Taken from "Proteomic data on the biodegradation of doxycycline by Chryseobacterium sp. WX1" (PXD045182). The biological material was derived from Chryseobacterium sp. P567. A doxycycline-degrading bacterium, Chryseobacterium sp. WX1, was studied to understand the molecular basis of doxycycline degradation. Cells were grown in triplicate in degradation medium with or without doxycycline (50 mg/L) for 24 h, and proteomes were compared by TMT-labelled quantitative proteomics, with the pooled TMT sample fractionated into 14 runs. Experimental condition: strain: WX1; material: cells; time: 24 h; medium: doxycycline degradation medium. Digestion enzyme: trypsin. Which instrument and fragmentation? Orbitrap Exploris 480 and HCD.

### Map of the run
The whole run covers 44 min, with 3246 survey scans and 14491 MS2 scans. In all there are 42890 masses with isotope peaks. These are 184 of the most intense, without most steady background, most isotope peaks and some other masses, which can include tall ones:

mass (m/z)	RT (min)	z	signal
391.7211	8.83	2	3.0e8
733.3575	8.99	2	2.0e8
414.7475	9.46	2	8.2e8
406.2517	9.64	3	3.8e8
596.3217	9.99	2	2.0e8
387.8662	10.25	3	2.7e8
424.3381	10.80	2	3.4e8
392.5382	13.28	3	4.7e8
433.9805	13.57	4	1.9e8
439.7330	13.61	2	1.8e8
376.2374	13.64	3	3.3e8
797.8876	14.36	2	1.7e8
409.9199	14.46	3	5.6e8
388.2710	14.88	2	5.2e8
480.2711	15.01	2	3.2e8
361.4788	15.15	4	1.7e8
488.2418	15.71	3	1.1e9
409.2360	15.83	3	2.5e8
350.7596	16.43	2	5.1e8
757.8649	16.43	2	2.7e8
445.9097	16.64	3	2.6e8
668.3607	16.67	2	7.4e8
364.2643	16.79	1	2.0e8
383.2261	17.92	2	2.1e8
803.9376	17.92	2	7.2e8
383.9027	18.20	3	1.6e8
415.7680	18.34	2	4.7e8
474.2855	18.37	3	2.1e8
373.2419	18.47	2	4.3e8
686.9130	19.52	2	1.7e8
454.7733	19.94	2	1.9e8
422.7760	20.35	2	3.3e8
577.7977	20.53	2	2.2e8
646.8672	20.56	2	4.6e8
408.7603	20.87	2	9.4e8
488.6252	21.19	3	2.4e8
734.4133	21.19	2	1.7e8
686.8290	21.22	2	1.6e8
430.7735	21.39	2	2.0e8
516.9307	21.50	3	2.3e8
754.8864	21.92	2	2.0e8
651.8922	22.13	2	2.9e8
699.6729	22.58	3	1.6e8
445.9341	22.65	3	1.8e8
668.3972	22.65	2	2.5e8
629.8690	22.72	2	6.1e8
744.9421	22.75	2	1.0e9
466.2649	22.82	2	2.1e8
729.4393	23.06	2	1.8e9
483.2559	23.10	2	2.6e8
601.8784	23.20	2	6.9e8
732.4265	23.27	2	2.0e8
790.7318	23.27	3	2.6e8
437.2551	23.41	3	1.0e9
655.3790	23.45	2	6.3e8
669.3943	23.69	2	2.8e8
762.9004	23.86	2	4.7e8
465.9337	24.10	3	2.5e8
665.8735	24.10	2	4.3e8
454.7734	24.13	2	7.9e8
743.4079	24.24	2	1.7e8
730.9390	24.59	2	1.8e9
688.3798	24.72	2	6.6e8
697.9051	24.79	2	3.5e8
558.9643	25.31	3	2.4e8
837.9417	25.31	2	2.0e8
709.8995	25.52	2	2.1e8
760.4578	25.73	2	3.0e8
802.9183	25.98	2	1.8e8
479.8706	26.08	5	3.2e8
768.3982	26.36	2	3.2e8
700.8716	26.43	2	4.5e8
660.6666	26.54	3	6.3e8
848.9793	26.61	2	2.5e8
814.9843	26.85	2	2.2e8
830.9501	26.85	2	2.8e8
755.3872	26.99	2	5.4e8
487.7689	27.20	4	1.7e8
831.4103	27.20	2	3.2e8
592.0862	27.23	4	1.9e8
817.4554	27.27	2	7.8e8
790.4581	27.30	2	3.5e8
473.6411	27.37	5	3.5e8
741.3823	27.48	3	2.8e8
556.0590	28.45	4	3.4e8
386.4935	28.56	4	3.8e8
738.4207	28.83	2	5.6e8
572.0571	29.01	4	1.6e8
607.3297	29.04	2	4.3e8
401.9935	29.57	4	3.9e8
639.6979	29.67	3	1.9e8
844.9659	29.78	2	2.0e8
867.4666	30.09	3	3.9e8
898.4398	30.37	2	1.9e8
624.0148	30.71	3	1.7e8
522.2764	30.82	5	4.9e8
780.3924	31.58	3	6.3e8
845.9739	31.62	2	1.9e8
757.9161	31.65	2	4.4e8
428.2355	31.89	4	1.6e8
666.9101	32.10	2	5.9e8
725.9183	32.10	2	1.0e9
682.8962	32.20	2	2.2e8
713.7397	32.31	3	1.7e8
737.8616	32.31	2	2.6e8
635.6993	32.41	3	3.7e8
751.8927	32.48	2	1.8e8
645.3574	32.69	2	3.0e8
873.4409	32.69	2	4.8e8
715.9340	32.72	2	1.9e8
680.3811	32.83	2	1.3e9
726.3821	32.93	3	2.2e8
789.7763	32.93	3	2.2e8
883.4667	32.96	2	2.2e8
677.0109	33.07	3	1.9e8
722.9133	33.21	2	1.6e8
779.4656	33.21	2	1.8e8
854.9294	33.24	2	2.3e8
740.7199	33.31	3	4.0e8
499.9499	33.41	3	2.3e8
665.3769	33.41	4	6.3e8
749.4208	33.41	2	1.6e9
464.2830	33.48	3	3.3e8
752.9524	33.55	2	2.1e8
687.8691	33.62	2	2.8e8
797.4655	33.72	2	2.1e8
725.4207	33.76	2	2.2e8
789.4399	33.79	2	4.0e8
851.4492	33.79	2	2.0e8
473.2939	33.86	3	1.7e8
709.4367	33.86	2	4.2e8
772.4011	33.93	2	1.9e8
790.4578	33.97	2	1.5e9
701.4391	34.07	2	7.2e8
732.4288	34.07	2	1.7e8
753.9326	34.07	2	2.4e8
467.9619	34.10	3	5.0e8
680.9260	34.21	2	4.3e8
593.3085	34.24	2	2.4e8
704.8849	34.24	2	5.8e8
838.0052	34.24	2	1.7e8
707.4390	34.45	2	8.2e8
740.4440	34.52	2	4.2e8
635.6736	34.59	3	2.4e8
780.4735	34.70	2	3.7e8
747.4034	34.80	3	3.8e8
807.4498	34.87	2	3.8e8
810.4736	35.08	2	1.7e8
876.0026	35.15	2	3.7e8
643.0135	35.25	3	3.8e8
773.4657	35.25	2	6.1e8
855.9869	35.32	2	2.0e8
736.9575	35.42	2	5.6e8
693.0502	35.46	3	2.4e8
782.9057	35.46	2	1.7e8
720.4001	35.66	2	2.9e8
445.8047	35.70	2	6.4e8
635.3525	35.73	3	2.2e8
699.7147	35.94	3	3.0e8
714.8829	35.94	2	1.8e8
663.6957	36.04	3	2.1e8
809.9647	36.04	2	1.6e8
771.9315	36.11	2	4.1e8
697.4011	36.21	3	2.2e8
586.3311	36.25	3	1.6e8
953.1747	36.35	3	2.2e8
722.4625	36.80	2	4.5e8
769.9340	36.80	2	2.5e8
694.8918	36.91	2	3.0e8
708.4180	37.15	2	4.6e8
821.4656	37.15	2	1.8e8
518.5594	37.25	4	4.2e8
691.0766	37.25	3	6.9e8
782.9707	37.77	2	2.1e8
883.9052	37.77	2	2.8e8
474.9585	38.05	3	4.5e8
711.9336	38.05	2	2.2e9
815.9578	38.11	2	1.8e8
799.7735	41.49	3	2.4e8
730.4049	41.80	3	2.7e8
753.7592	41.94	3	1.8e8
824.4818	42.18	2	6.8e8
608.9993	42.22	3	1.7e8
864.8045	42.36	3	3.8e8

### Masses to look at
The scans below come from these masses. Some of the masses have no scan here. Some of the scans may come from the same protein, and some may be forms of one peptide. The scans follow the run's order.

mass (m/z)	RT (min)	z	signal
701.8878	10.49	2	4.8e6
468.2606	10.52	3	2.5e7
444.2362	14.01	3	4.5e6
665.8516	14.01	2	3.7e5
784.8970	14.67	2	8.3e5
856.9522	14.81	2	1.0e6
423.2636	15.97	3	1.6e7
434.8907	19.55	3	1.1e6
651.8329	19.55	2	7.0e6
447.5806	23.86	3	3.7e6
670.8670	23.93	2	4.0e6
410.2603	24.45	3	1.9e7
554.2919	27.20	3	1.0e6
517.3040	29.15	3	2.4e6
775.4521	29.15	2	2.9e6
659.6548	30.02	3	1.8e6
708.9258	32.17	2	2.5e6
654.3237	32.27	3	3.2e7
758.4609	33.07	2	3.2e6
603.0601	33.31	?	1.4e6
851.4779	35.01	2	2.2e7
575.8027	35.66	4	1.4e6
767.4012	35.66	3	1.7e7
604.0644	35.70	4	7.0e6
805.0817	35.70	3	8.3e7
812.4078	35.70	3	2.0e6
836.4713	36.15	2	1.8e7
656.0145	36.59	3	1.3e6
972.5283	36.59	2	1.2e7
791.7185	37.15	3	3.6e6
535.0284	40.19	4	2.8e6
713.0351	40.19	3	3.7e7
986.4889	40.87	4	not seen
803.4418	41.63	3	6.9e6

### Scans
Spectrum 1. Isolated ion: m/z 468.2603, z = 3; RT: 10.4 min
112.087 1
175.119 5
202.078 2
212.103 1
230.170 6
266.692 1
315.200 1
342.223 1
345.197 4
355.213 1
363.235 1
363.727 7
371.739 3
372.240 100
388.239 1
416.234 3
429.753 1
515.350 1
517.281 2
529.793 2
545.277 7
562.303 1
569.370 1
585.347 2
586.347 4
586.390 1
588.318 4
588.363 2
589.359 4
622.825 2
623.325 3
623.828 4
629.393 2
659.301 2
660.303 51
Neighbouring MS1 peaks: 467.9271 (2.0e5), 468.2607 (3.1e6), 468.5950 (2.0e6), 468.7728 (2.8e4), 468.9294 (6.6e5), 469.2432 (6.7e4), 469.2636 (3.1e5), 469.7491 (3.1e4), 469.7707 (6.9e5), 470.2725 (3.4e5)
Labelled peaks: {"Imm-R-NH3": 112.087, "y1": 175.119, "internal-PN": 212.103, "cleaved tag": 230.170, "y2++": 266.692, "y3-NH3++": 315.200, "b1": 345.197, "y4-NH3++": 363.727, "y4++": 372.240, "a2": 388.239, "b2": 416.234, "y5++": 429.753, "y2-NH3": 515.350, "a3": 517.281, "y7++": 529.793, "b3": 545.277, "y3-NH3": 629.393, "b4": 660.303}
First choice: [TMT6plex]-DAEDPNK[TMT6plex]R
Certainty: 0.99

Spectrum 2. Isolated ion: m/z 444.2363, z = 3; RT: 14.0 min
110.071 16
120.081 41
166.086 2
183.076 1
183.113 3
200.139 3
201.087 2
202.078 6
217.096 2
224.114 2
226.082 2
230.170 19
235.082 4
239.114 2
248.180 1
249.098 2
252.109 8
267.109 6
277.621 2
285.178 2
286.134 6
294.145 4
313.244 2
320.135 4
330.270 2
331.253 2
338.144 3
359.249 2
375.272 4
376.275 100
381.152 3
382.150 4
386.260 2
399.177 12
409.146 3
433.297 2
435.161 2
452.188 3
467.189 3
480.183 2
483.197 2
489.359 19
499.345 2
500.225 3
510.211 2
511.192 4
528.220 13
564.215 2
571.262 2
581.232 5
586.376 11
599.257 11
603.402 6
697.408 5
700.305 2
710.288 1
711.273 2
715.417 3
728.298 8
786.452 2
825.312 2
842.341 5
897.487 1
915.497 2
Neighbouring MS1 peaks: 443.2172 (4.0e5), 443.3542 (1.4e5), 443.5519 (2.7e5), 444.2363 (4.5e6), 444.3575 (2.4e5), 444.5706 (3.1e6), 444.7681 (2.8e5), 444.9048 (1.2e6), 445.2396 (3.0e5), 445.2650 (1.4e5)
Labelled peaks: {"Imm-H": 110.071, "Imm-F": 120.081, "internal-EA-H2O": 183.076, "internal-EA": 201.087, "internal-NH-CO": 224.114, "cleaved tag": 230.170, "internal-HE-CO": 239.114, "internal-HE-H2O": 249.098, "internal-NH": 252.109, "internal-HE": 267.109, "internal-HEA-H2O": 320.135, "internal-HEA": 338.144, "y1-NH3": 359.249, "y1": 376.275, "internal-NHE": 381.152, "b3-NH3": 382.150, "b3": 399.177, "internal-NHEA": 452.188, "internal-HEAE": 467.189, "y2": 489.359, "a4": 500.225, "b4-H2O": 510.211, "b4-NH3": 511.192, "b4": 528.220, "a5": 571.262, "y3-NH3": 586.376, "b5": 599.257, "y3": 603.402, "a6": 700.305, "b6-H2O": 710.288, "b6-NH3": 711.273, "y4-NH3": 715.417, "b6": 728.298, "y5-NH3": 786.452, "b7-NH3": 825.312, "b7": 842.341, "y6-NH3": 915.497}
First choice: FNHEAENLK[TMT6plex]
Certainty: 0.99

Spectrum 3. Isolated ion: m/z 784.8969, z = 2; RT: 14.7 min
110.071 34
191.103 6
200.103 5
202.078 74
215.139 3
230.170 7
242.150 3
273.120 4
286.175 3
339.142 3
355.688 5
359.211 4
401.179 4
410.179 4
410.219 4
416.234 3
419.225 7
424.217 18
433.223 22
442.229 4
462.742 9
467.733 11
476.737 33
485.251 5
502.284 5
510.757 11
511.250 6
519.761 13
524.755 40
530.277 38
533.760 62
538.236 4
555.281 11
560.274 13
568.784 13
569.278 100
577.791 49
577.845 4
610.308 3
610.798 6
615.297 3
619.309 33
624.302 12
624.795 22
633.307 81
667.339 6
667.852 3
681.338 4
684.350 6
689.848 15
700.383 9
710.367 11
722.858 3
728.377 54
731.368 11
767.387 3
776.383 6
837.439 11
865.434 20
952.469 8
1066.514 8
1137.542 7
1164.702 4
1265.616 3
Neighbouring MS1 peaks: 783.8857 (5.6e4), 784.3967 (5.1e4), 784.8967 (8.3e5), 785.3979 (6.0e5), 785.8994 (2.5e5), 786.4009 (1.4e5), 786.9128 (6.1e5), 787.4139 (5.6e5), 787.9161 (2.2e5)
Labelled peaks: {"Imm-H": 110.071, "y2": 191.103, "internal-AQ": 200.103, "internal-LT": 215.139, "cleaved tag": 230.170, "internal-QL": 242.150, "internal-SNA": 273.120, "y3-H2O": 286.175, "internal-HSN": 339.142, "b1": 359.211, "internal-SNAQ": 401.179, "internal-HSNA": 410.179, "b2": 416.234, "b6-H2O++": 424.217, "b6++": 433.223, "b7-H2O++": 467.733, "b7++": 476.737, "a3": 502.284, "b8-H2O++": 524.755, "b3": 530.277, "b8++": 533.760, "b9-H2O++": 560.274, "b9++": 569.278, "b4-NH3": 610.308, "b10-H2O++": 624.302, "b10-NH3++": 624.795, "b10++": 633.307, "b11-NH3++": 681.338, "b11++": 689.848, "a5": 700.383, "b5-H2O": 710.367, "b5": 728.377, "b12-H2O++": 731.368, "parent-NH3++": 776.383, "a6": 837.439, "b6": 865.434, "b7": 952.469, "b8": 1066.514, "b9": 1137.542, "b10": 1265.616}
First choice: [TMT6plex]-EGNPTHSNAQLTA
Certainty: 0.99

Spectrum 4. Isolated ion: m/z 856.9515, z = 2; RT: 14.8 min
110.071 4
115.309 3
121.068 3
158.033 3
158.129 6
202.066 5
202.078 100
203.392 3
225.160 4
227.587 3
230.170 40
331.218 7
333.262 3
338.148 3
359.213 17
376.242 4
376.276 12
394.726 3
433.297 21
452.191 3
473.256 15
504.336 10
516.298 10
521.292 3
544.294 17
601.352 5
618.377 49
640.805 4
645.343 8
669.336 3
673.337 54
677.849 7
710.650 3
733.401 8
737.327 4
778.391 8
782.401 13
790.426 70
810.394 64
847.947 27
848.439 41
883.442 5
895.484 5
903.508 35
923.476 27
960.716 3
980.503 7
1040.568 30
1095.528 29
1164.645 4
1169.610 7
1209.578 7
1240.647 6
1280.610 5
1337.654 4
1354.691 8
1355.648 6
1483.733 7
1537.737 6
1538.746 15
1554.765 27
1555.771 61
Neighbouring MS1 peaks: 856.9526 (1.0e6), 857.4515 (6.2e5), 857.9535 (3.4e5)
Labelled peaks: {"Imm-H": 110.071, "cleaved tag": 230.170, "a1": 331.218, "internal-AEH": 338.148, "b1": 359.213, "y1": 376.276, "y2": 433.297, "internal-NAEH": 452.191, "b2": 473.256, "y3": 504.336, "a3": 516.298, "b3": 544.294, "y4-NH3": 601.352, "y4": 618.377, "b10++": 640.805, "a4": 645.343, "y11-NH3++": 669.336, "b4": 673.337, "y11++": 677.849, "y5": 733.401, "a5": 782.401, "y6": 790.426, "b5": 810.394, "parent-H2O++": 847.947, "parent-NH3++": 848.439, "a6": 895.484, "y7": 903.508, "b6": 923.476, "b7": 980.503, "y8": 1040.568, "b8": 1095.528, "y9": 1169.610, "b9": 1209.578, "y10": 1240.647, "b10": 1280.610, "y11": 1354.691}
First choice: [TMT6plex]-ENAEHIGDNAGK[TMT6plex]
Certainty: 0.99

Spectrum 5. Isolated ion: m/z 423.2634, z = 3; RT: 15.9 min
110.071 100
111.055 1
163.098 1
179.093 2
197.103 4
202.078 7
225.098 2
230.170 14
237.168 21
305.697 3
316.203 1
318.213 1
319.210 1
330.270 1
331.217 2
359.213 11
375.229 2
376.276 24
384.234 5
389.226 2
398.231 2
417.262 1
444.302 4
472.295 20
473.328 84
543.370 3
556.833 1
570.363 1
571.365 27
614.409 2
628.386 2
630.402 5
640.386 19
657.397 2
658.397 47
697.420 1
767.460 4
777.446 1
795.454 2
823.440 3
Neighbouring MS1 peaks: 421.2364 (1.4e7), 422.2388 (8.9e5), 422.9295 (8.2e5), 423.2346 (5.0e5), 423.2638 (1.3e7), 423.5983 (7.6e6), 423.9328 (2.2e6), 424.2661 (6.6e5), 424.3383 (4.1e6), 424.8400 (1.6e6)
Labelled peaks: {"Imm-H": 110.071, "internal-SH-CO": 197.103, "internal-SH": 225.098, "cleaved tag": 230.170, "y2++": 237.168, "y3++": 305.697, "a1": 331.217, "b1": 359.213, "y1": 376.276, "b5-H2O++": 389.226, "b5++": 398.231, "parent-H2O+++": 417.262, "a2": 444.302, "b2": 472.295, "y2": 473.328, "a3": 543.370, "b3": 571.365, "a4": 630.402, "b4-H2O": 640.386, "b4": 658.397, "y4": 697.420, "a5": 767.460, "b5-H2O": 777.446, "b5": 795.454}
First choice: [TMT6plex]-ELVSHPK[TMT6plex]
Certainty: 0.50
Other candidates: [TMT6plex]-EIVSHPK[TMT6plex] - 0.50

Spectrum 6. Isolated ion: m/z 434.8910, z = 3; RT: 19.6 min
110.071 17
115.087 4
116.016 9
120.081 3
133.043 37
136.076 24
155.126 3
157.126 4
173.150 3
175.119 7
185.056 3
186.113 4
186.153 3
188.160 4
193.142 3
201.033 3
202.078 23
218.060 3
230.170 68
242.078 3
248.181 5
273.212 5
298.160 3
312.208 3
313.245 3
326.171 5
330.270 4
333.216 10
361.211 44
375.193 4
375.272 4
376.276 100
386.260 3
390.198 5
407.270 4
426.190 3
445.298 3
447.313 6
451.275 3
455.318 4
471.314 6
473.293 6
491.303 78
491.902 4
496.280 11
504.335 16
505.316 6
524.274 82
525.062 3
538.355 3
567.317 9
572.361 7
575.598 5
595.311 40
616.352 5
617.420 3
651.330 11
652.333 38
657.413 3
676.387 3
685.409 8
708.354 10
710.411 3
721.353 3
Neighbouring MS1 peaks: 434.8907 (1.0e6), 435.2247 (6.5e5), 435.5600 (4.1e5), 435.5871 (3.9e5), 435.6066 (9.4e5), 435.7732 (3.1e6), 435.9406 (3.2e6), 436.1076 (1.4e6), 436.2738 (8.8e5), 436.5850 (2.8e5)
Labelled peaks: {"Imm-C(cam)": 133.043, "Imm-Y": 136.076, "internal-GC[Carbamidomethyl]": 218.060, "cleaved tag": 230.170, "y3++": 326.171, "a1": 333.216, "b1": 361.211, "y1": 376.276, "y5++": 390.198, "y2-H2O": 473.293, "y2": 491.303, "a2": 496.280, "b2": 524.274, "a3": 567.317, "b3": 595.311, "y3": 651.330, "b4": 652.333, "y4": 708.354}
First choice: [TMT6plex]-MYAGC[Carbamidomethyl]DK[TMT6plex]
Certainty: 0.99

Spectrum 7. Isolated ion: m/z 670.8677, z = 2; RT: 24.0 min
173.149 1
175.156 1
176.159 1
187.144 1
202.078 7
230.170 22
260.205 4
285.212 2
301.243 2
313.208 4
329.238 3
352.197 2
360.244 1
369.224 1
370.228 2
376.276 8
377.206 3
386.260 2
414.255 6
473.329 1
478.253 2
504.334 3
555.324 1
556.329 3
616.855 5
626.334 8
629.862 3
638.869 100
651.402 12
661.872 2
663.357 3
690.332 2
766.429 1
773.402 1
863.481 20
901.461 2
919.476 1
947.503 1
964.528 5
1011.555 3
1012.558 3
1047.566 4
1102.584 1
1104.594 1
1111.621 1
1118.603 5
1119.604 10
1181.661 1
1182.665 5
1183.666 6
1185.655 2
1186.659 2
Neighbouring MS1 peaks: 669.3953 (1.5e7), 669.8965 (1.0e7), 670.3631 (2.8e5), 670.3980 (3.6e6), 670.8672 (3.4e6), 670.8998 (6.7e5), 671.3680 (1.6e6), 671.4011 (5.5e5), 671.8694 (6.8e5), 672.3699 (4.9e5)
Labelled peaks: {"cleaved tag": 230.170, "y1": 376.276, "b1": 377.206, "b2-CH4SO": 414.255, "b2": 478.253, "y2": 504.334, "b4-CH4SO": 626.334, "parent-CH4SO++": 638.869, "y3": 651.402, "b4": 690.332, "y4": 766.429, "b5-CH4SO": 773.402, "y5": 863.481, "b6-CH4SO": 901.461, "y6-NH3": 947.503, "y6": 964.528}
First choice: [TMT6plex]-M[Oxidation]TPDFQK[TMT6plex]
Certainty: 0.99

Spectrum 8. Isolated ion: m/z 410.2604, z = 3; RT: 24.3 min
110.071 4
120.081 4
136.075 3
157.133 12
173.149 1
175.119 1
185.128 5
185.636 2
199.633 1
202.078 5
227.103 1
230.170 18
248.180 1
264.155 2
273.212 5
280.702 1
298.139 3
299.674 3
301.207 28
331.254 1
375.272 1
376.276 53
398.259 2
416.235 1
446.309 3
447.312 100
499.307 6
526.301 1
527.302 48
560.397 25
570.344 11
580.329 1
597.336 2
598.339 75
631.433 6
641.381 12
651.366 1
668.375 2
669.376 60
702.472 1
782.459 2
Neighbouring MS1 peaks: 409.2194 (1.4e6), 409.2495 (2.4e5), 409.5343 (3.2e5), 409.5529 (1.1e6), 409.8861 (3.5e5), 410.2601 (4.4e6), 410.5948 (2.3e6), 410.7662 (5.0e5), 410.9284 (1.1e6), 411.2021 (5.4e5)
Labelled peaks: {"internal-AL-CO": 157.133, "internal-AL": 185.128, "internal-PE": 227.103, "cleaved tag": 230.170, "a1": 273.212, "y3++": 280.702, "internal-PEA": 298.139, "b1": 301.207, "y1": 376.276, "b2": 398.259, "y2": 447.312, "a3": 499.307, "b3": 527.302, "y3": 560.397, "a4": 570.344, "b4-H2O": 580.329, "b4": 598.339, "y4": 631.433, "a5": 641.381, "b5-H2O": 651.366, "b5": 669.376, "y5": 702.472, "b6": 782.459}
First choice: [TMT6plex]-APEAALAK[TMT6plex]
Certainty: 0.99

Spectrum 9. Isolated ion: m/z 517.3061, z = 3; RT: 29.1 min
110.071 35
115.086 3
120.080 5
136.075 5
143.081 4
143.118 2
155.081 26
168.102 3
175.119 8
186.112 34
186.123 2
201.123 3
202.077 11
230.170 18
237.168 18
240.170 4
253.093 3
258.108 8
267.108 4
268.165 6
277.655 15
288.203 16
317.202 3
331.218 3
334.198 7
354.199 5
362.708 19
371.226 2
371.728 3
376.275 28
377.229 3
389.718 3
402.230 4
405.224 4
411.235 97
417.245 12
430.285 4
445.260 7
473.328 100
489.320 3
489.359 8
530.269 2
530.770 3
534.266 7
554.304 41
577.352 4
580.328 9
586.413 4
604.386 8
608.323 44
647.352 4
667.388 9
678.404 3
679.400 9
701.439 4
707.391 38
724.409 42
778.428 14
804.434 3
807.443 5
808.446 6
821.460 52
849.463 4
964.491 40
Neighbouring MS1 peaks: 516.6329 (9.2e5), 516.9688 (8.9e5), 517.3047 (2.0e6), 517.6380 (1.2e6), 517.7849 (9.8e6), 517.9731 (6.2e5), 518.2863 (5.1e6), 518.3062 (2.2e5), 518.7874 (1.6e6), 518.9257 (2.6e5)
Labelled peaks: {"Imm-Y": 136.075, "cleaved tag": 230.170, "y2++": 237.168, "internal-AAD": 258.108, "b1": 331.218, "y1": 376.275, "b3": 445.260, "y2": 473.328, "a4": 580.328, "y3": 586.413, "b4": 608.323, "a5": 679.400, "y4": 701.439, "b5": 707.391, "b6": 778.428, "b7": 849.463, "b8": 964.491}
First choice: [TMT6plex]-TGGYVAADIPK[TMT6plex]
Certainty: 0.99

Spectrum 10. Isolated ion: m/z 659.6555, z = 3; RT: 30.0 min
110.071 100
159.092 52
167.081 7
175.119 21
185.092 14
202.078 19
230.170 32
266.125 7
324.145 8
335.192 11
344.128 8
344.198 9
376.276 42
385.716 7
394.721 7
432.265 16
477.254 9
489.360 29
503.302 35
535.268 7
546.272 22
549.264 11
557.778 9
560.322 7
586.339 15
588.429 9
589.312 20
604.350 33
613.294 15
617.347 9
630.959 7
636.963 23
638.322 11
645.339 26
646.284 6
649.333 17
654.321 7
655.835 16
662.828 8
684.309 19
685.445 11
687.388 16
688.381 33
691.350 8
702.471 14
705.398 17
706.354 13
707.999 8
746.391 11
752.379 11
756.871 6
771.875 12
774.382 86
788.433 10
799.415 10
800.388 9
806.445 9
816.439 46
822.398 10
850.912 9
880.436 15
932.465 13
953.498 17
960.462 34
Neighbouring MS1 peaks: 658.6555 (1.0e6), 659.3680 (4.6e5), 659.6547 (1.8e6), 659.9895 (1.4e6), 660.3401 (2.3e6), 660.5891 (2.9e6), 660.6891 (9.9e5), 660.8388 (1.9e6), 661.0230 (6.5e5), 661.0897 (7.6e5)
Labelled peaks: {"Imm-H": 110.071, "Imm-W": 159.092, "y1": 175.119, "cleaved tag": 230.170, "b3": 546.272, "b7++": 549.264, "y5-CH4SO": 589.312, "b8++": 613.294, "a4": 617.347, "parent-CH4SO+++": 638.322, "b4": 645.339, "b9++": 662.828, "y6-CH4SO": 688.381, "a5": 746.391, "y6": 752.379, "b5": 774.382, "y7-CH4SO": 816.439, "y7": 880.436, "a6": 932.465, "y8-CH4SO": 953.498, "b6": 960.462}
First choice: [TMT6plex]-DNSVEWHQVMM[Oxidation]TVR
Certainty: 0.55
Other candidates: [TMT6plex]-DNSVEWHQVM[Oxidation]MTVR - 0.40

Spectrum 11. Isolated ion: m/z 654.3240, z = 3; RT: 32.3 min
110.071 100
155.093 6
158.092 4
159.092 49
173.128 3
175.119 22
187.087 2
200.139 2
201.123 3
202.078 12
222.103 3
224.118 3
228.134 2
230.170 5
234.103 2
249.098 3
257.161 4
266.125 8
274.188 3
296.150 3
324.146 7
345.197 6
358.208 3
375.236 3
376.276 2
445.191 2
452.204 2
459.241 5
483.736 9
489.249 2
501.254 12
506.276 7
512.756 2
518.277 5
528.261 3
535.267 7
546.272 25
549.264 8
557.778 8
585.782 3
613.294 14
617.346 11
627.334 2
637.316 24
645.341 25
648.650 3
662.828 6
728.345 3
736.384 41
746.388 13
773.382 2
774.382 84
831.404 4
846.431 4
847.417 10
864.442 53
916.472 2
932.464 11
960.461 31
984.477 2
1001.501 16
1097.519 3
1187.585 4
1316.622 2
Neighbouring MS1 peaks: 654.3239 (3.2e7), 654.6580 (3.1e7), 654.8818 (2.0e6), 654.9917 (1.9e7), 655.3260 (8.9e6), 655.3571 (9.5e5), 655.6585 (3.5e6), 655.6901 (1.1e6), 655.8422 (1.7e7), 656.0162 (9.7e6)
Labelled peaks: {"Imm-H": 110.071, "y1-NH3": 158.092, "Imm-W": 159.092, "internal-TV-CO": 173.128, "y1": 175.119, "internal-QV-CO": 200.139, "internal-TV": 201.123, "internal-QV": 228.134, "cleaved tag": 230.170, "y2-NH3": 257.161, "internal-HQ": 266.125, "y2": 274.188, "internal-WH-CO": 296.150, "internal-WH": 324.146, "b1": 345.197, "y3-NH3": 358.208, "y3": 375.236, "internal-WHQ": 452.204, "b2": 459.241, "y4-NH3": 489.249, "y8++": 501.254, "y4": 506.276, "a3": 518.277, "b3-H2O": 528.261, "b3": 546.272, "b7++": 549.264, "y9-NH3++": 585.782, "b8++": 613.294, "a4": 617.346, "b4-H2O": 627.334, "y5": 637.316, "b4": 645.341, "parent-NH3+++": 648.650, "b9++": 662.828, "b10++": 728.345, "y6": 736.384, "a5": 746.388, "b5": 774.382, "y7-H2O": 846.431, "y7-NH3": 847.417, "y7": 864.442, "a6": 932.464, "b6": 960.461, "y8-NH3": 984.477, "y8": 1001.501, "b7": 1097.519, "y9": 1187.585, "y10": 1316.622}
First choice: [TMT6plex]-DNSVEWHQVMMTVR
Certainty: 0.99

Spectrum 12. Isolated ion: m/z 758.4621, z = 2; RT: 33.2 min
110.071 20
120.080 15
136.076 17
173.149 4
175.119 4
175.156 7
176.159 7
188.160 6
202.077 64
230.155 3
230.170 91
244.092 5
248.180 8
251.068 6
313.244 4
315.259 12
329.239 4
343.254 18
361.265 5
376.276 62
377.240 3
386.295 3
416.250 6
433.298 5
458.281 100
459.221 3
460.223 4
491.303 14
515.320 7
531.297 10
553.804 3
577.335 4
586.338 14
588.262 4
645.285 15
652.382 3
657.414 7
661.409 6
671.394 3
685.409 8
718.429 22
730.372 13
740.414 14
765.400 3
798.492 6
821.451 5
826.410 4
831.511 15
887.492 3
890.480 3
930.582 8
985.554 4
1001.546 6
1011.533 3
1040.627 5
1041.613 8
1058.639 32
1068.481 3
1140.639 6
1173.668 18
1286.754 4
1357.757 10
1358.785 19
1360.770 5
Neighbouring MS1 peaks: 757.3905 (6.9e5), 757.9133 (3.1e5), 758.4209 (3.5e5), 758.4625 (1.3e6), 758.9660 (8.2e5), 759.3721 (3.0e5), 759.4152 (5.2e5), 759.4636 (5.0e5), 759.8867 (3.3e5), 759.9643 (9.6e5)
Labelled peaks: {"cleaved tag": 230.170, "internal-N[Deamidated]Q": 244.092, "a1": 315.259, "b1": 343.254, "y1": 376.276, "b2": 458.281, "y2": 491.303, "b3": 586.338, "a4": 657.414, "y4": 661.409, "b4": 685.409, "y5": 718.429, "b5": 798.492, "y6": 831.511, "y7": 930.582, "y8-H2O": 1040.627, "y8-NH3": 1041.613, "y8": 1058.639, "b9": 1140.639, "y9": 1173.668}
First choice: [TMT6plex]-LN[Deamidated]QVIGGIDK[TMT6plex]
Certainty: 0.99

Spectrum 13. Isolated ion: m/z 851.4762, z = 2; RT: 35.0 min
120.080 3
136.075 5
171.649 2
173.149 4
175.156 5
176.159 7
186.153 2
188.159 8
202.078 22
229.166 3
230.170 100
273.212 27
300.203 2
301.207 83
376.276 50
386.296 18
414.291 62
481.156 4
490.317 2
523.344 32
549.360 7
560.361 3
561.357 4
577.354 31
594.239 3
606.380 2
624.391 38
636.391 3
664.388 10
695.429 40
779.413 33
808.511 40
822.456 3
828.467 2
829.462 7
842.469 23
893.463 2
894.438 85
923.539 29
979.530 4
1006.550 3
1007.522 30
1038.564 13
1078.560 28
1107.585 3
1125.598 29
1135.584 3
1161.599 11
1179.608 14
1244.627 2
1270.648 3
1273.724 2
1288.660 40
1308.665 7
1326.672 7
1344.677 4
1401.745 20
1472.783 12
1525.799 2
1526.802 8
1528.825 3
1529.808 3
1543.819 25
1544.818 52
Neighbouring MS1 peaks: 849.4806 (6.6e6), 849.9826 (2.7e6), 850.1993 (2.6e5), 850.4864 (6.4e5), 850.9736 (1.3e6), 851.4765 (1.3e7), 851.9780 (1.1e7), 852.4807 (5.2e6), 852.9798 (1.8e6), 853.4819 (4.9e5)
Labelled peaks: {"Imm-F": 120.080, "Imm-Y": 136.075, "cleaved tag": 230.170, "a1": 273.212, "b1": 301.207, "y1": 376.276, "a2": 386.296, "b2": 414.291, "internal-YSDD": 481.156, "y2": 523.344, "a3": 549.360, "b3": 577.354, "y3-H2O": 606.380, "y3": 624.391, "a4": 636.391, "b4": 664.388, "y4": 695.429, "b5": 779.413, "y5": 808.511, "parent-H2O++": 842.469, "b6": 894.438, "y6": 923.539, "a7": 979.530, "b7": 1007.522, "y7": 1038.564, "b8": 1078.560, "y8-H2O": 1107.585, "y8": 1125.598, "b9-H2O": 1161.599, "b9": 1179.608, "y9-H2O": 1270.648, "y9": 1288.660, "b10-H2O": 1308.665, "b10": 1326.672, "y10": 1401.745}
First choice: [TMT6plex]-AIYSDDIATFK[TMT6plex]
Certainty: 0.99

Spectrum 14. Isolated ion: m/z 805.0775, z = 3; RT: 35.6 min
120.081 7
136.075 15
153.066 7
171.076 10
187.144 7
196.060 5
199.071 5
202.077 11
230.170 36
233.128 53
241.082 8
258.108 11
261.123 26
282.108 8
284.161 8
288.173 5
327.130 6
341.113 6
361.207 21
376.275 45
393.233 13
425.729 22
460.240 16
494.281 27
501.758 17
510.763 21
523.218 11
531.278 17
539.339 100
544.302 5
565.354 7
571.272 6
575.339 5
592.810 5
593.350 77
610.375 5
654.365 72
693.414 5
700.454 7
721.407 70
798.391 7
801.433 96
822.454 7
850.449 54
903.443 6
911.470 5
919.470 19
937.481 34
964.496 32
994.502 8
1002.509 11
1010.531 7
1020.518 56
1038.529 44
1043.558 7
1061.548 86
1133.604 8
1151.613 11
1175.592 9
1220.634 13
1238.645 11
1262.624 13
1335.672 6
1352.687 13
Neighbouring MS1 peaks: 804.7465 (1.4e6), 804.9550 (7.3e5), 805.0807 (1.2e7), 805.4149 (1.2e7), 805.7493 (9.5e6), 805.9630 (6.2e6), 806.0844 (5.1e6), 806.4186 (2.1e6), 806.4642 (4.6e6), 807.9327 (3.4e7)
Labelled peaks: {"Imm-F": 120.081, "Imm-Y": 136.075, "cleaved tag": 230.170, "internal-PY-CO": 233.128, "internal-QE": 258.108, "internal-PY": 261.123, "y1": 376.275, "b1": 393.233, "b2": 494.281, "internal-PYFD": 523.218, "y6++": 531.278, "y2": 539.339, "a3": 565.354, "b3-H2O": 575.339, "b3": 593.350, "y3": 654.365, "a4": 693.414, "b4": 721.407, "y4": 801.433, "a5": 822.454, "b5": 850.449, "b6-H2O": 919.470, "b6": 937.481, "y5": 964.496, "a7": 1010.531, "b7-H2O": 1020.518, "b7": 1038.529, "y6": 1061.548, "b8-H2O": 1133.604, "b8": 1151.613, "y7": 1175.592, "b9-H2O": 1220.634, "b9": 1238.645, "y8": 1262.624, "b10-NH3": 1335.672, "b10": 1352.687}
First choice: [TMT6plex]-YTVQESTISNPYFDYK[TMT6plex]
Certainty: 0.90

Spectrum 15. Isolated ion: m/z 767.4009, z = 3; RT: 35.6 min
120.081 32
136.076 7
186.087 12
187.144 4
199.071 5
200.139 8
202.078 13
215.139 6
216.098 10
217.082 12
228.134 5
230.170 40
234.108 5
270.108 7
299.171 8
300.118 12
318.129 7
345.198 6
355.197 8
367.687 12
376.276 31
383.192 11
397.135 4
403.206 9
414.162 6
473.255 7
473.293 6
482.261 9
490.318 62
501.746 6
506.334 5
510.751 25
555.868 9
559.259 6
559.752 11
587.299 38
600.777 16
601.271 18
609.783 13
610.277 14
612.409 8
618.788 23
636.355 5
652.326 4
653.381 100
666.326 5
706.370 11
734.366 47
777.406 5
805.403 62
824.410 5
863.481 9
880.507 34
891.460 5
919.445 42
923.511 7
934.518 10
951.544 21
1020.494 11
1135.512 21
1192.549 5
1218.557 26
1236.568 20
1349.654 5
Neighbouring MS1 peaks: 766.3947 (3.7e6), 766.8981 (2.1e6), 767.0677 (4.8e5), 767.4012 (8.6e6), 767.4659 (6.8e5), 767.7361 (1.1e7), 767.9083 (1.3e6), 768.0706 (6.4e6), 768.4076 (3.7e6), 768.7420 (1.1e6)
Labelled peaks: {"Imm-F": 120.081, "Imm-Y": 136.076, "internal-AN": 186.087, "internal-TL-CO": 187.144, "internal-TD-H2O": 199.071, "internal-NL-CO": 200.139, "internal-TL": 215.139, "internal-NT": 216.098, "internal-TD": 217.082, "internal-NL": 228.134, "cleaved tag": 230.170, "internal-LAN": 299.171, "internal-TDT-H2O": 300.118, "internal-TDT": 318.129, "b1": 345.198, "y1": 376.276, "b2": 473.255, "y2-NH3": 473.293, "y2": 490.318, "b3": 587.299, "y3-NH3": 636.355, "y3": 653.381, "a4": 706.370, "b4": 734.366, "a5": 777.406, "b5": 805.403, "y5-NH3": 863.481, "y5": 880.507, "b6": 919.445, "y6-NH3": 934.518, "y6": 951.544, "b7": 1020.494, "b8": 1135.512, "b9-H2O": 1218.557, "b9": 1236.568, "b10": 1349.654}
First choice: [TMT6plex]-DQNFANTDTLANLYNK[TMT6plex]
Certainty: 0.99

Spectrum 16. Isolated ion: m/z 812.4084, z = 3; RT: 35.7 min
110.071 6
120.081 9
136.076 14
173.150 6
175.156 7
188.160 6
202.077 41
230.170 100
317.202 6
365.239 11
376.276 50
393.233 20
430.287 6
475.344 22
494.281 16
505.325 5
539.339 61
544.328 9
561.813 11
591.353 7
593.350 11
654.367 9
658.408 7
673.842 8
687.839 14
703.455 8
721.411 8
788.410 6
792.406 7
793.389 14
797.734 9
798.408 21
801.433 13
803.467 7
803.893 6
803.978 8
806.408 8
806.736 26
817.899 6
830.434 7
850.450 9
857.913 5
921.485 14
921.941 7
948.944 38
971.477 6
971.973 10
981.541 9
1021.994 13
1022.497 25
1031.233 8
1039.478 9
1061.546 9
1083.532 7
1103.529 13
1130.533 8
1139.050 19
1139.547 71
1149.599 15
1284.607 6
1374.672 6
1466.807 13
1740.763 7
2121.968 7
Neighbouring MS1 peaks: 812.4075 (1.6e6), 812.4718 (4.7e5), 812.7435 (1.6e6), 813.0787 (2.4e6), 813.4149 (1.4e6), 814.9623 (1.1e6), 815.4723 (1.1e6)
Labelled peaks: none made
First choice: no reliable match

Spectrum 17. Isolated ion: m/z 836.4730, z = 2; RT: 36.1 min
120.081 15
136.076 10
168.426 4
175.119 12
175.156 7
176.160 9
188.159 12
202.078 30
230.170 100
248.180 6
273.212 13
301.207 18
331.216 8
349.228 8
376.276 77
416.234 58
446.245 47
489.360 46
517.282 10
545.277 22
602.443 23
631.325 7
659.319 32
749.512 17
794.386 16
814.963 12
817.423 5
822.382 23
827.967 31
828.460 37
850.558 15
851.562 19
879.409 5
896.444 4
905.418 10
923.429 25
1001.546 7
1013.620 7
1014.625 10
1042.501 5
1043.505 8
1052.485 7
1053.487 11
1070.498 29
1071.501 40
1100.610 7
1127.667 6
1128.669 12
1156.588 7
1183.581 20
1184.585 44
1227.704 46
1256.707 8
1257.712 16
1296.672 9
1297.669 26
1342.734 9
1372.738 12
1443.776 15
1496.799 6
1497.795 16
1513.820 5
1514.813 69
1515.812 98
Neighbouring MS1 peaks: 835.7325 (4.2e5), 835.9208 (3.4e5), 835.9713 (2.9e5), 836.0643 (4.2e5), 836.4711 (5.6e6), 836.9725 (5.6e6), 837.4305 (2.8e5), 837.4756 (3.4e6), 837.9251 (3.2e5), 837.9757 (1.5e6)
Labelled peaks: {"Imm-F": 120.081, "Imm-Y": 136.076, "cleaved tag": 230.170, "a1": 273.212, "b1": 301.207, "y1": 376.276, "b2": 416.234, "y2": 489.360, "a3": 517.282, "b3": 545.277, "y3": 602.443, "a4": 631.325, "b4": 659.319, "y4": 749.512, "a5": 794.386, "b5": 822.382, "y5": 850.558, "b6-H2O": 905.418, "b6": 923.429, "y6": 1013.620, "a7": 1042.501, "b7-H2O": 1052.485, "b7": 1070.498, "y7": 1127.667, "b8": 1183.581, "y8": 1256.707, "b9": 1296.672}
First choice: [TMT6plex]-ADENYTFIIK[TMT6plex]
Certainty: 0.99

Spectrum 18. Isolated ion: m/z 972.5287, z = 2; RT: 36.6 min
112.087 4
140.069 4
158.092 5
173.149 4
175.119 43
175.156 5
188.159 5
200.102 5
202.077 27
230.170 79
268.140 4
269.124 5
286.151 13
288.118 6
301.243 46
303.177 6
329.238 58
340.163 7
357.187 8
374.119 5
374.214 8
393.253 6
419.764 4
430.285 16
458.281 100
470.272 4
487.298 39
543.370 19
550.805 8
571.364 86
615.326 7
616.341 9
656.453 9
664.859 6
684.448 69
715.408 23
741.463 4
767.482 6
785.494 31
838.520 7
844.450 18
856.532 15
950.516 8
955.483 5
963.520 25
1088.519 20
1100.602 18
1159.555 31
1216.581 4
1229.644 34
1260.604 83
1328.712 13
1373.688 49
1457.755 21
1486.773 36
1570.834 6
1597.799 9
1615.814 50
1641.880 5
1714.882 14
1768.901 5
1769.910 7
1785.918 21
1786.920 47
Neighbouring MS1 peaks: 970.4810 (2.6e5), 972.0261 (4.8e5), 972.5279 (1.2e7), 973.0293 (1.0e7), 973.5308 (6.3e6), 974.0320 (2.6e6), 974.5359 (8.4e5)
Labelled peaks: {"Imm-R-NH3": 112.087, "y1-NH3": 158.092, "y1": 175.119, "internal-AQ": 200.102, "cleaved tag": 230.170, "y2-NH3": 286.151, "internal-TAD": 288.118, "a1": 301.243, "y2": 303.177, "b1": 329.238, "y3-NH3": 357.187, "internal-DEE": 374.119, "y3": 374.214, "a2": 430.285, "b2": 458.281, "y4-NH3": 470.272, "y4": 487.298, "a3": 543.370, "b3": 571.364, "y5": 616.341, "a4": 656.453, "b4": 684.448, "y6": 715.408, "b5-H2O": 767.482, "b5": 785.494, "b6-H2O": 838.520, "y7": 844.450, "b6": 856.532, "y8-H2O": 955.483, "parent-H2O++": 963.520, "y9": 1088.519, "b8": 1100.602, "y10": 1159.555, "b9": 1229.644, "y11": 1260.604, "b10": 1328.712, "y12": 1373.688, "b11": 1457.755, "y13": 1486.773, "b12": 1570.834, "y14-H2O": 1597.799, "y14": 1615.814, "b13": 1641.880}
First choice: [TMT6plex]-VELITADEEVELAQR
Certainty: 0.99

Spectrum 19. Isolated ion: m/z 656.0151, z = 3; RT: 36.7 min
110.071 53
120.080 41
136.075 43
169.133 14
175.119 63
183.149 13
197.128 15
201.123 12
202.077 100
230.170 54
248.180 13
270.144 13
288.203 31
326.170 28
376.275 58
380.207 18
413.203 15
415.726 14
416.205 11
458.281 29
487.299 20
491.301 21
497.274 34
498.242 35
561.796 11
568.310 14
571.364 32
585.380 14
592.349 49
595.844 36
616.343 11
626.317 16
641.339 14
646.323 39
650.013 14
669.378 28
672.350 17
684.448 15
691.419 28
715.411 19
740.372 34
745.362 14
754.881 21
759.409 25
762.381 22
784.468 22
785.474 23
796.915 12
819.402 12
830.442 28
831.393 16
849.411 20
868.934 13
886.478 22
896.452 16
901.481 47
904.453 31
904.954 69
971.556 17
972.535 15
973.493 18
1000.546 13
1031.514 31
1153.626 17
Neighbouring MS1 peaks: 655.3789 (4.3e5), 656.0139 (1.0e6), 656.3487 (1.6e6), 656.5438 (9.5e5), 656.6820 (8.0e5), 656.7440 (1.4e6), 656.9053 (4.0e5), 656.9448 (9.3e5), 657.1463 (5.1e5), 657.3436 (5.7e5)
Compared with scan 18, the neutral mass is about 21.98 Da heavier. The peaks in common include that scan's b2, b3, b4, y1, y4, y5 and y6.
Labelled peaks: {"y1": 175.119, "cleaved tag": 230.170, "b2": 458.281, "y4": 487.299, "y8++": 498.242, "b3": 571.364, "y5": 616.343, "parent-H2O+++": 650.013, "b4": 684.448, "y6": 715.411, "y13++": 754.881, "y14++": 819.402, "b7": 971.556}
First choice: [TMT6plex]-VELITADEEVELAQR with a sodium ion in place of a proton (+21.982 Da); the site is not settled
Certainty: 0.90

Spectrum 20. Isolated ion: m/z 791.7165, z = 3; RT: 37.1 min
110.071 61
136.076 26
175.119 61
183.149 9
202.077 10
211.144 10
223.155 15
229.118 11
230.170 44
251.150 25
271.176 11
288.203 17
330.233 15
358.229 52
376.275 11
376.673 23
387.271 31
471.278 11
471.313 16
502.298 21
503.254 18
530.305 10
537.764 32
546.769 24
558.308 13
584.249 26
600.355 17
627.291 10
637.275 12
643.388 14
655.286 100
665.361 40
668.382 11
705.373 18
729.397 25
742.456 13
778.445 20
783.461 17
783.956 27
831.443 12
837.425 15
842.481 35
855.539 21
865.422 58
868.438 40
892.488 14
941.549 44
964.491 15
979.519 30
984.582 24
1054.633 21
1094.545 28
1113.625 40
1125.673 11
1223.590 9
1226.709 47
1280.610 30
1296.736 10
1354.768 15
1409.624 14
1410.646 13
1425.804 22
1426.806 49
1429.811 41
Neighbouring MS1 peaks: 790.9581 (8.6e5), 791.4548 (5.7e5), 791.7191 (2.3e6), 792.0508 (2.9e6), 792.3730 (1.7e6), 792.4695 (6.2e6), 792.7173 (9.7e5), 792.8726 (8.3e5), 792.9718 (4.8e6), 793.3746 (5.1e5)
Labelled peaks: {"Imm-H": 110.071, "Imm-Y": 136.076, "y1": 175.119, "internal-PL-CO": 183.149, "internal-PL": 211.144, "a2": 223.155, "internal-VE": 229.118, "b2": 251.150, "y2-NH3": 271.176, "y2": 288.203, "b7++": 376.673, "y3": 387.271, "y4": 502.298, "b5": 584.249, "a6": 627.291, "b6-H2O": 637.275, "b6": 655.286, "y5": 665.361, "y6": 778.445, "a8": 837.425, "b8": 865.422, "y7": 892.488, "b9": 964.491, "y8": 979.519, "y9": 1094.545, "y10": 1223.590, "y11": 1280.610}
First choice: HLSMDAPLVEGEDSNLYDVLR
Certainty: 0.99

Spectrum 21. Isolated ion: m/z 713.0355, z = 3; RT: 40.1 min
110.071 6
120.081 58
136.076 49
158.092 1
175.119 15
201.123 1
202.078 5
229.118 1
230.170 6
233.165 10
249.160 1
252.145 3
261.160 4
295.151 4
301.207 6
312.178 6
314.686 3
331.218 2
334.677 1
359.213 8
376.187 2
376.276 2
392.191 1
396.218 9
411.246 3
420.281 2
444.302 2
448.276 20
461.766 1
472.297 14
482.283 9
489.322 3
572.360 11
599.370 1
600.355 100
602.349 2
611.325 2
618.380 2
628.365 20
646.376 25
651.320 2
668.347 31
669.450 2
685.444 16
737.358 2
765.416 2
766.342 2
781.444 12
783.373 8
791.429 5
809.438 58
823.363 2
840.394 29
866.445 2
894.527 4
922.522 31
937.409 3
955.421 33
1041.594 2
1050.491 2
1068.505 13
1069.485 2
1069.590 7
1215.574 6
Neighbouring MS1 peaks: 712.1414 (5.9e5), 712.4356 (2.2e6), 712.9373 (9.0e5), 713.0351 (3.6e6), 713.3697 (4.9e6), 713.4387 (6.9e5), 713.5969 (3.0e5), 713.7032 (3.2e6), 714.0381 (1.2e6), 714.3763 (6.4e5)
Labelled peaks: {"Imm-H": 110.071, "Imm-F": 120.081, "Imm-Y": 136.076, "y1-NH3": 158.092, "y1": 175.119, "internal-ID-CO": 201.123, "internal-ID": 229.118, "cleaved tag": 230.170, "internal-LF-CO": 233.165, "internal-LF": 261.160, "y2-NH3": 295.151, "b1": 301.207, "y2": 312.178, "y6++": 334.677, "internal-FID": 376.187, "y7++": 392.191, "y3": 411.246, "a2": 420.281, "b2": 448.276, "y4": 482.283, "y5": 611.325, "a4": 618.380, "b4-H2O": 628.365, "b4": 646.376, "y6-NH3": 651.320, "y6": 668.347, "y13-H2O++": 737.358, "y7-NH3": 766.342, "a5": 781.444, "y7": 783.373, "b5-H2O": 791.429, "b5": 809.438, "y8-NH3": 823.363, "y8": 840.394, "a6": 894.527, "b6": 922.522, "y9-H2O": 937.409, "y9": 955.421, "a7": 1041.594, "y10-H2O": 1050.491, "y10": 1068.505, "b7": 1069.590, "y11": 1215.574}
First choice: [TMT6plex]-AFPTYLFIDGN[Deamidated]GEAVHR
Certainty: 0.99

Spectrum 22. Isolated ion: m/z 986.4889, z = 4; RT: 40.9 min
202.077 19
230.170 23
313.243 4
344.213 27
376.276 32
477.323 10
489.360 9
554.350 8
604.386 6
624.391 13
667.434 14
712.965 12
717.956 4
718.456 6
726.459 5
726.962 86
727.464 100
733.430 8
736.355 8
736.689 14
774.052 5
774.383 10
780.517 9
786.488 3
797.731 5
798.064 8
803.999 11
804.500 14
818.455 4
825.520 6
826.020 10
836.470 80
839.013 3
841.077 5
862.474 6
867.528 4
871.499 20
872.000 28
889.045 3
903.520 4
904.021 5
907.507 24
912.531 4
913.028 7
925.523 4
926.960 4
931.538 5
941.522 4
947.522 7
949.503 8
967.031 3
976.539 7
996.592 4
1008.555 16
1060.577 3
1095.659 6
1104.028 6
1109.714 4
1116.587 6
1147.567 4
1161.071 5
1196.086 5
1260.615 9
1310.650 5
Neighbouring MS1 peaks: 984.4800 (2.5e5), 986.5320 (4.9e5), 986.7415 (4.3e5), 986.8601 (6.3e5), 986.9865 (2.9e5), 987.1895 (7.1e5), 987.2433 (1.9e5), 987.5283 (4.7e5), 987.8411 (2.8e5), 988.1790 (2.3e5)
Labelled peaks: {"cleaved tag": 230.170, "y1": 376.276, "y2": 489.360, "y3": 604.386, "y4": 733.430, "b17+++": 736.355, "b17+++ iso1": 736.689, "b18+++": 774.052, "b18+++ iso1": 774.383, "b19+++": 797.731, "b19+++ iso1": 798.064, "y5": 862.474, "y6": 949.503, "b17++": 1104.028, "y8-CH4SO": 1147.567, "b19++": 1196.086, "b20++": 1260.615}
First choice: [TMT6plex]-AYAHLEQENERPPSPEELAEVLDM[Oxidation]SEEDIK[TMT6plex]
Certainty: 0.90

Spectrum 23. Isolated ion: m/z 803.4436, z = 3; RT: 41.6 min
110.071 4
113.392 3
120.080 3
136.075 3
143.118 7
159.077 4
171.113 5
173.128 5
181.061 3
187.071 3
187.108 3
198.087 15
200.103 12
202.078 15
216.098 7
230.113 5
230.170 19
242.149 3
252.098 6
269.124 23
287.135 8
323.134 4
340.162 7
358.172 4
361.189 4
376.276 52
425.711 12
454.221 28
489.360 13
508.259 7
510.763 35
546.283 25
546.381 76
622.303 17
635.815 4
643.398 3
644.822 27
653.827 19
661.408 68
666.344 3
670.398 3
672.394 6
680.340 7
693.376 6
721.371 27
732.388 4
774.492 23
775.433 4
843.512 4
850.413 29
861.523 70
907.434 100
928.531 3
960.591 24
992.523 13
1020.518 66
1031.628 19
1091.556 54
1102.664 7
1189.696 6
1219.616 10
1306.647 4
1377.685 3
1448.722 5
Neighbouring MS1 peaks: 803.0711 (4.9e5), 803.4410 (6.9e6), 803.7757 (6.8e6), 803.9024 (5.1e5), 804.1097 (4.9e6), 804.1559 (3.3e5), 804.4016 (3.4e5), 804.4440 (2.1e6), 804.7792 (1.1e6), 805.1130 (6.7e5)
Labelled peaks: {"Imm-Y": 136.075, "internal-GL-CO": 143.118, "internal-SA": 159.077, "internal-GL": 171.113, "internal-EG": 187.071, "internal-VS": 187.108, "internal-QS-H2O": 198.087, "internal-AQ": 200.103, "internal-QS": 216.098, "internal-SAA": 230.113, "cleaved tag": 230.170, "internal-GLA": 242.149, "internal-AQS-H2O": 269.124, "internal-AQS": 287.135, "internal-AQSA": 358.172, "y1": 376.276, "y2": 489.360, "b2": 508.259, "y3": 546.381, "b3": 622.303, "y4-H2O": 643.398, "y4": 661.408, "a4": 693.376, "b4": 721.371, "y5": 774.492, "y6-H2O": 843.512, "b5": 850.413, "y6": 861.523, "b6": 907.434, "y7": 960.591, "a7": 992.523, "b7": 1020.518, "y8": 1031.628, "b8": 1091.556, "y9": 1102.664, "y10": 1189.696, "b9": 1219.616, "b10": 1306.647, "b11": 1377.685, "b12": 1448.722}
First choice: [TMT6plex]-YDNVEGLAQSAAVSIN[Deamidated]GLK[TMT6plex]
Certainty: 0.99

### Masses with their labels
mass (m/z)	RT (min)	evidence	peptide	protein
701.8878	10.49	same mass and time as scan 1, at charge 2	[TMT6plex]-DAEDPNK[TMT6plex]R	DUF255 domain-containing protein (A0A411DIR9)
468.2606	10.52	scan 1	[TMT6plex]-DAEDPNK[TMT6plex]R	DUF255 domain-containing protein (A0A411DIR9)
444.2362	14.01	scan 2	FNHEAENLK[TMT6plex]	StlD/DarB family beta-ketosynthase (A0A411DNR3)
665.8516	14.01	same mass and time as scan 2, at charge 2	FNHEAENLK[TMT6plex]	StlD/DarB family beta-ketosynthase (A0A411DNR3)
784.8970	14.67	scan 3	[TMT6plex]-EGNPTHSNAQLTA	StlD/DarB family beta-ketosynthase (A0A411DNR3)
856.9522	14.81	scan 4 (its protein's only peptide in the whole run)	[TMT6plex]-ENAEHIGDNAGK[TMT6plex]	DUF3347 domain-containing protein (A0AAJ1VJ55) (rests on one peptide)
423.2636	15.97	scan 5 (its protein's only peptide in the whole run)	[TMT6plex]-ELVSHPK[TMT6plex] (I or L uncertain)	Crp/Fnr family transcriptional regulator (A0A5R9PSA5) (rests on one peptide)
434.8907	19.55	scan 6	[TMT6plex]-MYAGC[Carbamidomethyl]DK[TMT6plex]	StlD/DarB family beta-ketosynthase (A0A411DNR3)
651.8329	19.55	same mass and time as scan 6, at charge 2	[TMT6plex]-MYAGC[Carbamidomethyl]DK[TMT6plex]	StlD/DarB family beta-ketosynthase (A0A411DNR3)
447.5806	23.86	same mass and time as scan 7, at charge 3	[TMT6plex]-M[Oxidation]TPDFQK[TMT6plex]	TlpA family protein disulfide reductase (A0A411DI17)
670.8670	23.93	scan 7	[TMT6plex]-M[Oxidation]TPDFQK[TMT6plex]	TlpA family protein disulfide reductase (A0A411DI17)
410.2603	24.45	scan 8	[TMT6plex]-APEAALAK[TMT6plex]	TlpA family protein disulfide reductase (A0A411DI17)
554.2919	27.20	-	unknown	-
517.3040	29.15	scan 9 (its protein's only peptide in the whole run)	[TMT6plex]-TGGYVAADIPK[TMT6plex]	Transporter (A0A0N0ZYV5) (rests on one peptide)
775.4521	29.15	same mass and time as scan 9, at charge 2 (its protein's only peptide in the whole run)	[TMT6plex]-TGGYVAADIPK[TMT6plex]	Transporter (A0A0N0ZYV5) (rests on one peptide)
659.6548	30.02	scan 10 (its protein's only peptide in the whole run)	[TMT6plex]-DNSVEWHQVMM[Oxidation]TVR (site uncertain)	NifU family protein (A0A411DK67) (rests on one peptide)
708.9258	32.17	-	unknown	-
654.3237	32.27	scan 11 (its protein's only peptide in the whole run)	[TMT6plex]-DNSVEWHQVMMTVR	NifU family protein (A0A411DK67) (rests on one peptide)
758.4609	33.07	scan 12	[TMT6plex]-LN[Deamidated]QVIGGIDK[TMT6plex]	MCE family protein (A0A411DP20)
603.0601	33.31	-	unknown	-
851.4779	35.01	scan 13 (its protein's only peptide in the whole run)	[TMT6plex]-AIYSDDIATFK[TMT6plex]	Ankyrin repeat domain-containing protein (A0A411DI99) (rests on one peptide)
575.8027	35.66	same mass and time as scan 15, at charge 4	[TMT6plex]-DQNFANTDTLANLYNK[TMT6plex]	DUF255 domain-containing protein (A0A411DIR9)
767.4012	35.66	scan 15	[TMT6plex]-DQNFANTDTLANLYNK[TMT6plex]	DUF255 domain-containing protein (A0A411DIR9)
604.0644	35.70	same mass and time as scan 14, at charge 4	[TMT6plex]-YTVQESTISNPYFDYK[TMT6plex]	DUF3857 domain-containing protein (A0A411DK98)
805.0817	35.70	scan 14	[TMT6plex]-YTVQESTISNPYFDYK[TMT6plex]	DUF3857 domain-containing protein (A0A411DK98)
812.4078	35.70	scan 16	unknown	-
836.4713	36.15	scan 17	[TMT6plex]-ADENYTFIIK[TMT6plex]	DUF3859 domain-containing protein (A0A411DI62)
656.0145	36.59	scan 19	[TMT6plex]-VELITADEEVELAQR with a sodium ion in place of a proton (+21.982 Da); the site is not settled	rpoD
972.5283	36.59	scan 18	[TMT6plex]-VELITADEEVELAQR	rpoD
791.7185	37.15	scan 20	HLSMDAPLVEGEDSNLYDVLR	rpoD
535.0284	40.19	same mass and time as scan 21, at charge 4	[TMT6plex]-AFPTYLFIDGN[Deamidated]GEAVHR	DUF255 domain-containing protein (A0A411DIR9)
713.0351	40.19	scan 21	[TMT6plex]-AFPTYLFIDGN[Deamidated]GEAVHR	DUF255 domain-containing protein (A0A411DIR9)
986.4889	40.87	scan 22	[TMT6plex]-AYAHLEQENERPPSPEELAEVLDM[Oxidation]SEEDIK[TMT6plex]	rpoD
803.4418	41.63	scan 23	[TMT6plex]-YDNVEGLAQSAAVSIN[Deamidated]GLK[TMT6plex]	MCE family protein (A0A411DP20)

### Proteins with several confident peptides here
- Scans 1, 15 and 21: 3 peptides of DUF255 domain-containing protein (EU348_03420, A0A411DIR9, Chryseobacterium indologenes). These scans cover residues 98-114, 130-137 and 336-351 of its 386 residues.
- Scans 2, 3 and 6: 3 peptides of StlD/DarB family beta-ketosynthase (EU348_12810, A0A411DNR3, Chryseobacterium indologenes). These scans cover residues 57-69, 164-172 and 229-235 of its 379 residues.
- Scans 7 and 8: 2 peptides of TlpA family protein disulfide reductase (EU348_02095, A0A411DI17, Chryseobacterium indologenes). These scans cover residues 239-245 and 336-343 of its 513 residues.
- Scans 12 and 23: 2 peptides of MCE family protein (EU348_13330, A0A411DP20, Chryseobacterium indologenes). These scans cover residues 43-61 and 256-265 of its 316 residues.
- Scans 18, 19, 20 and 22: 3 peptides of RpoD (rpoD, Q5ICN6, Chryseobacterium indologenes). These scans cover residues 28-42, 141-170 and 179-199 of its 288 residues.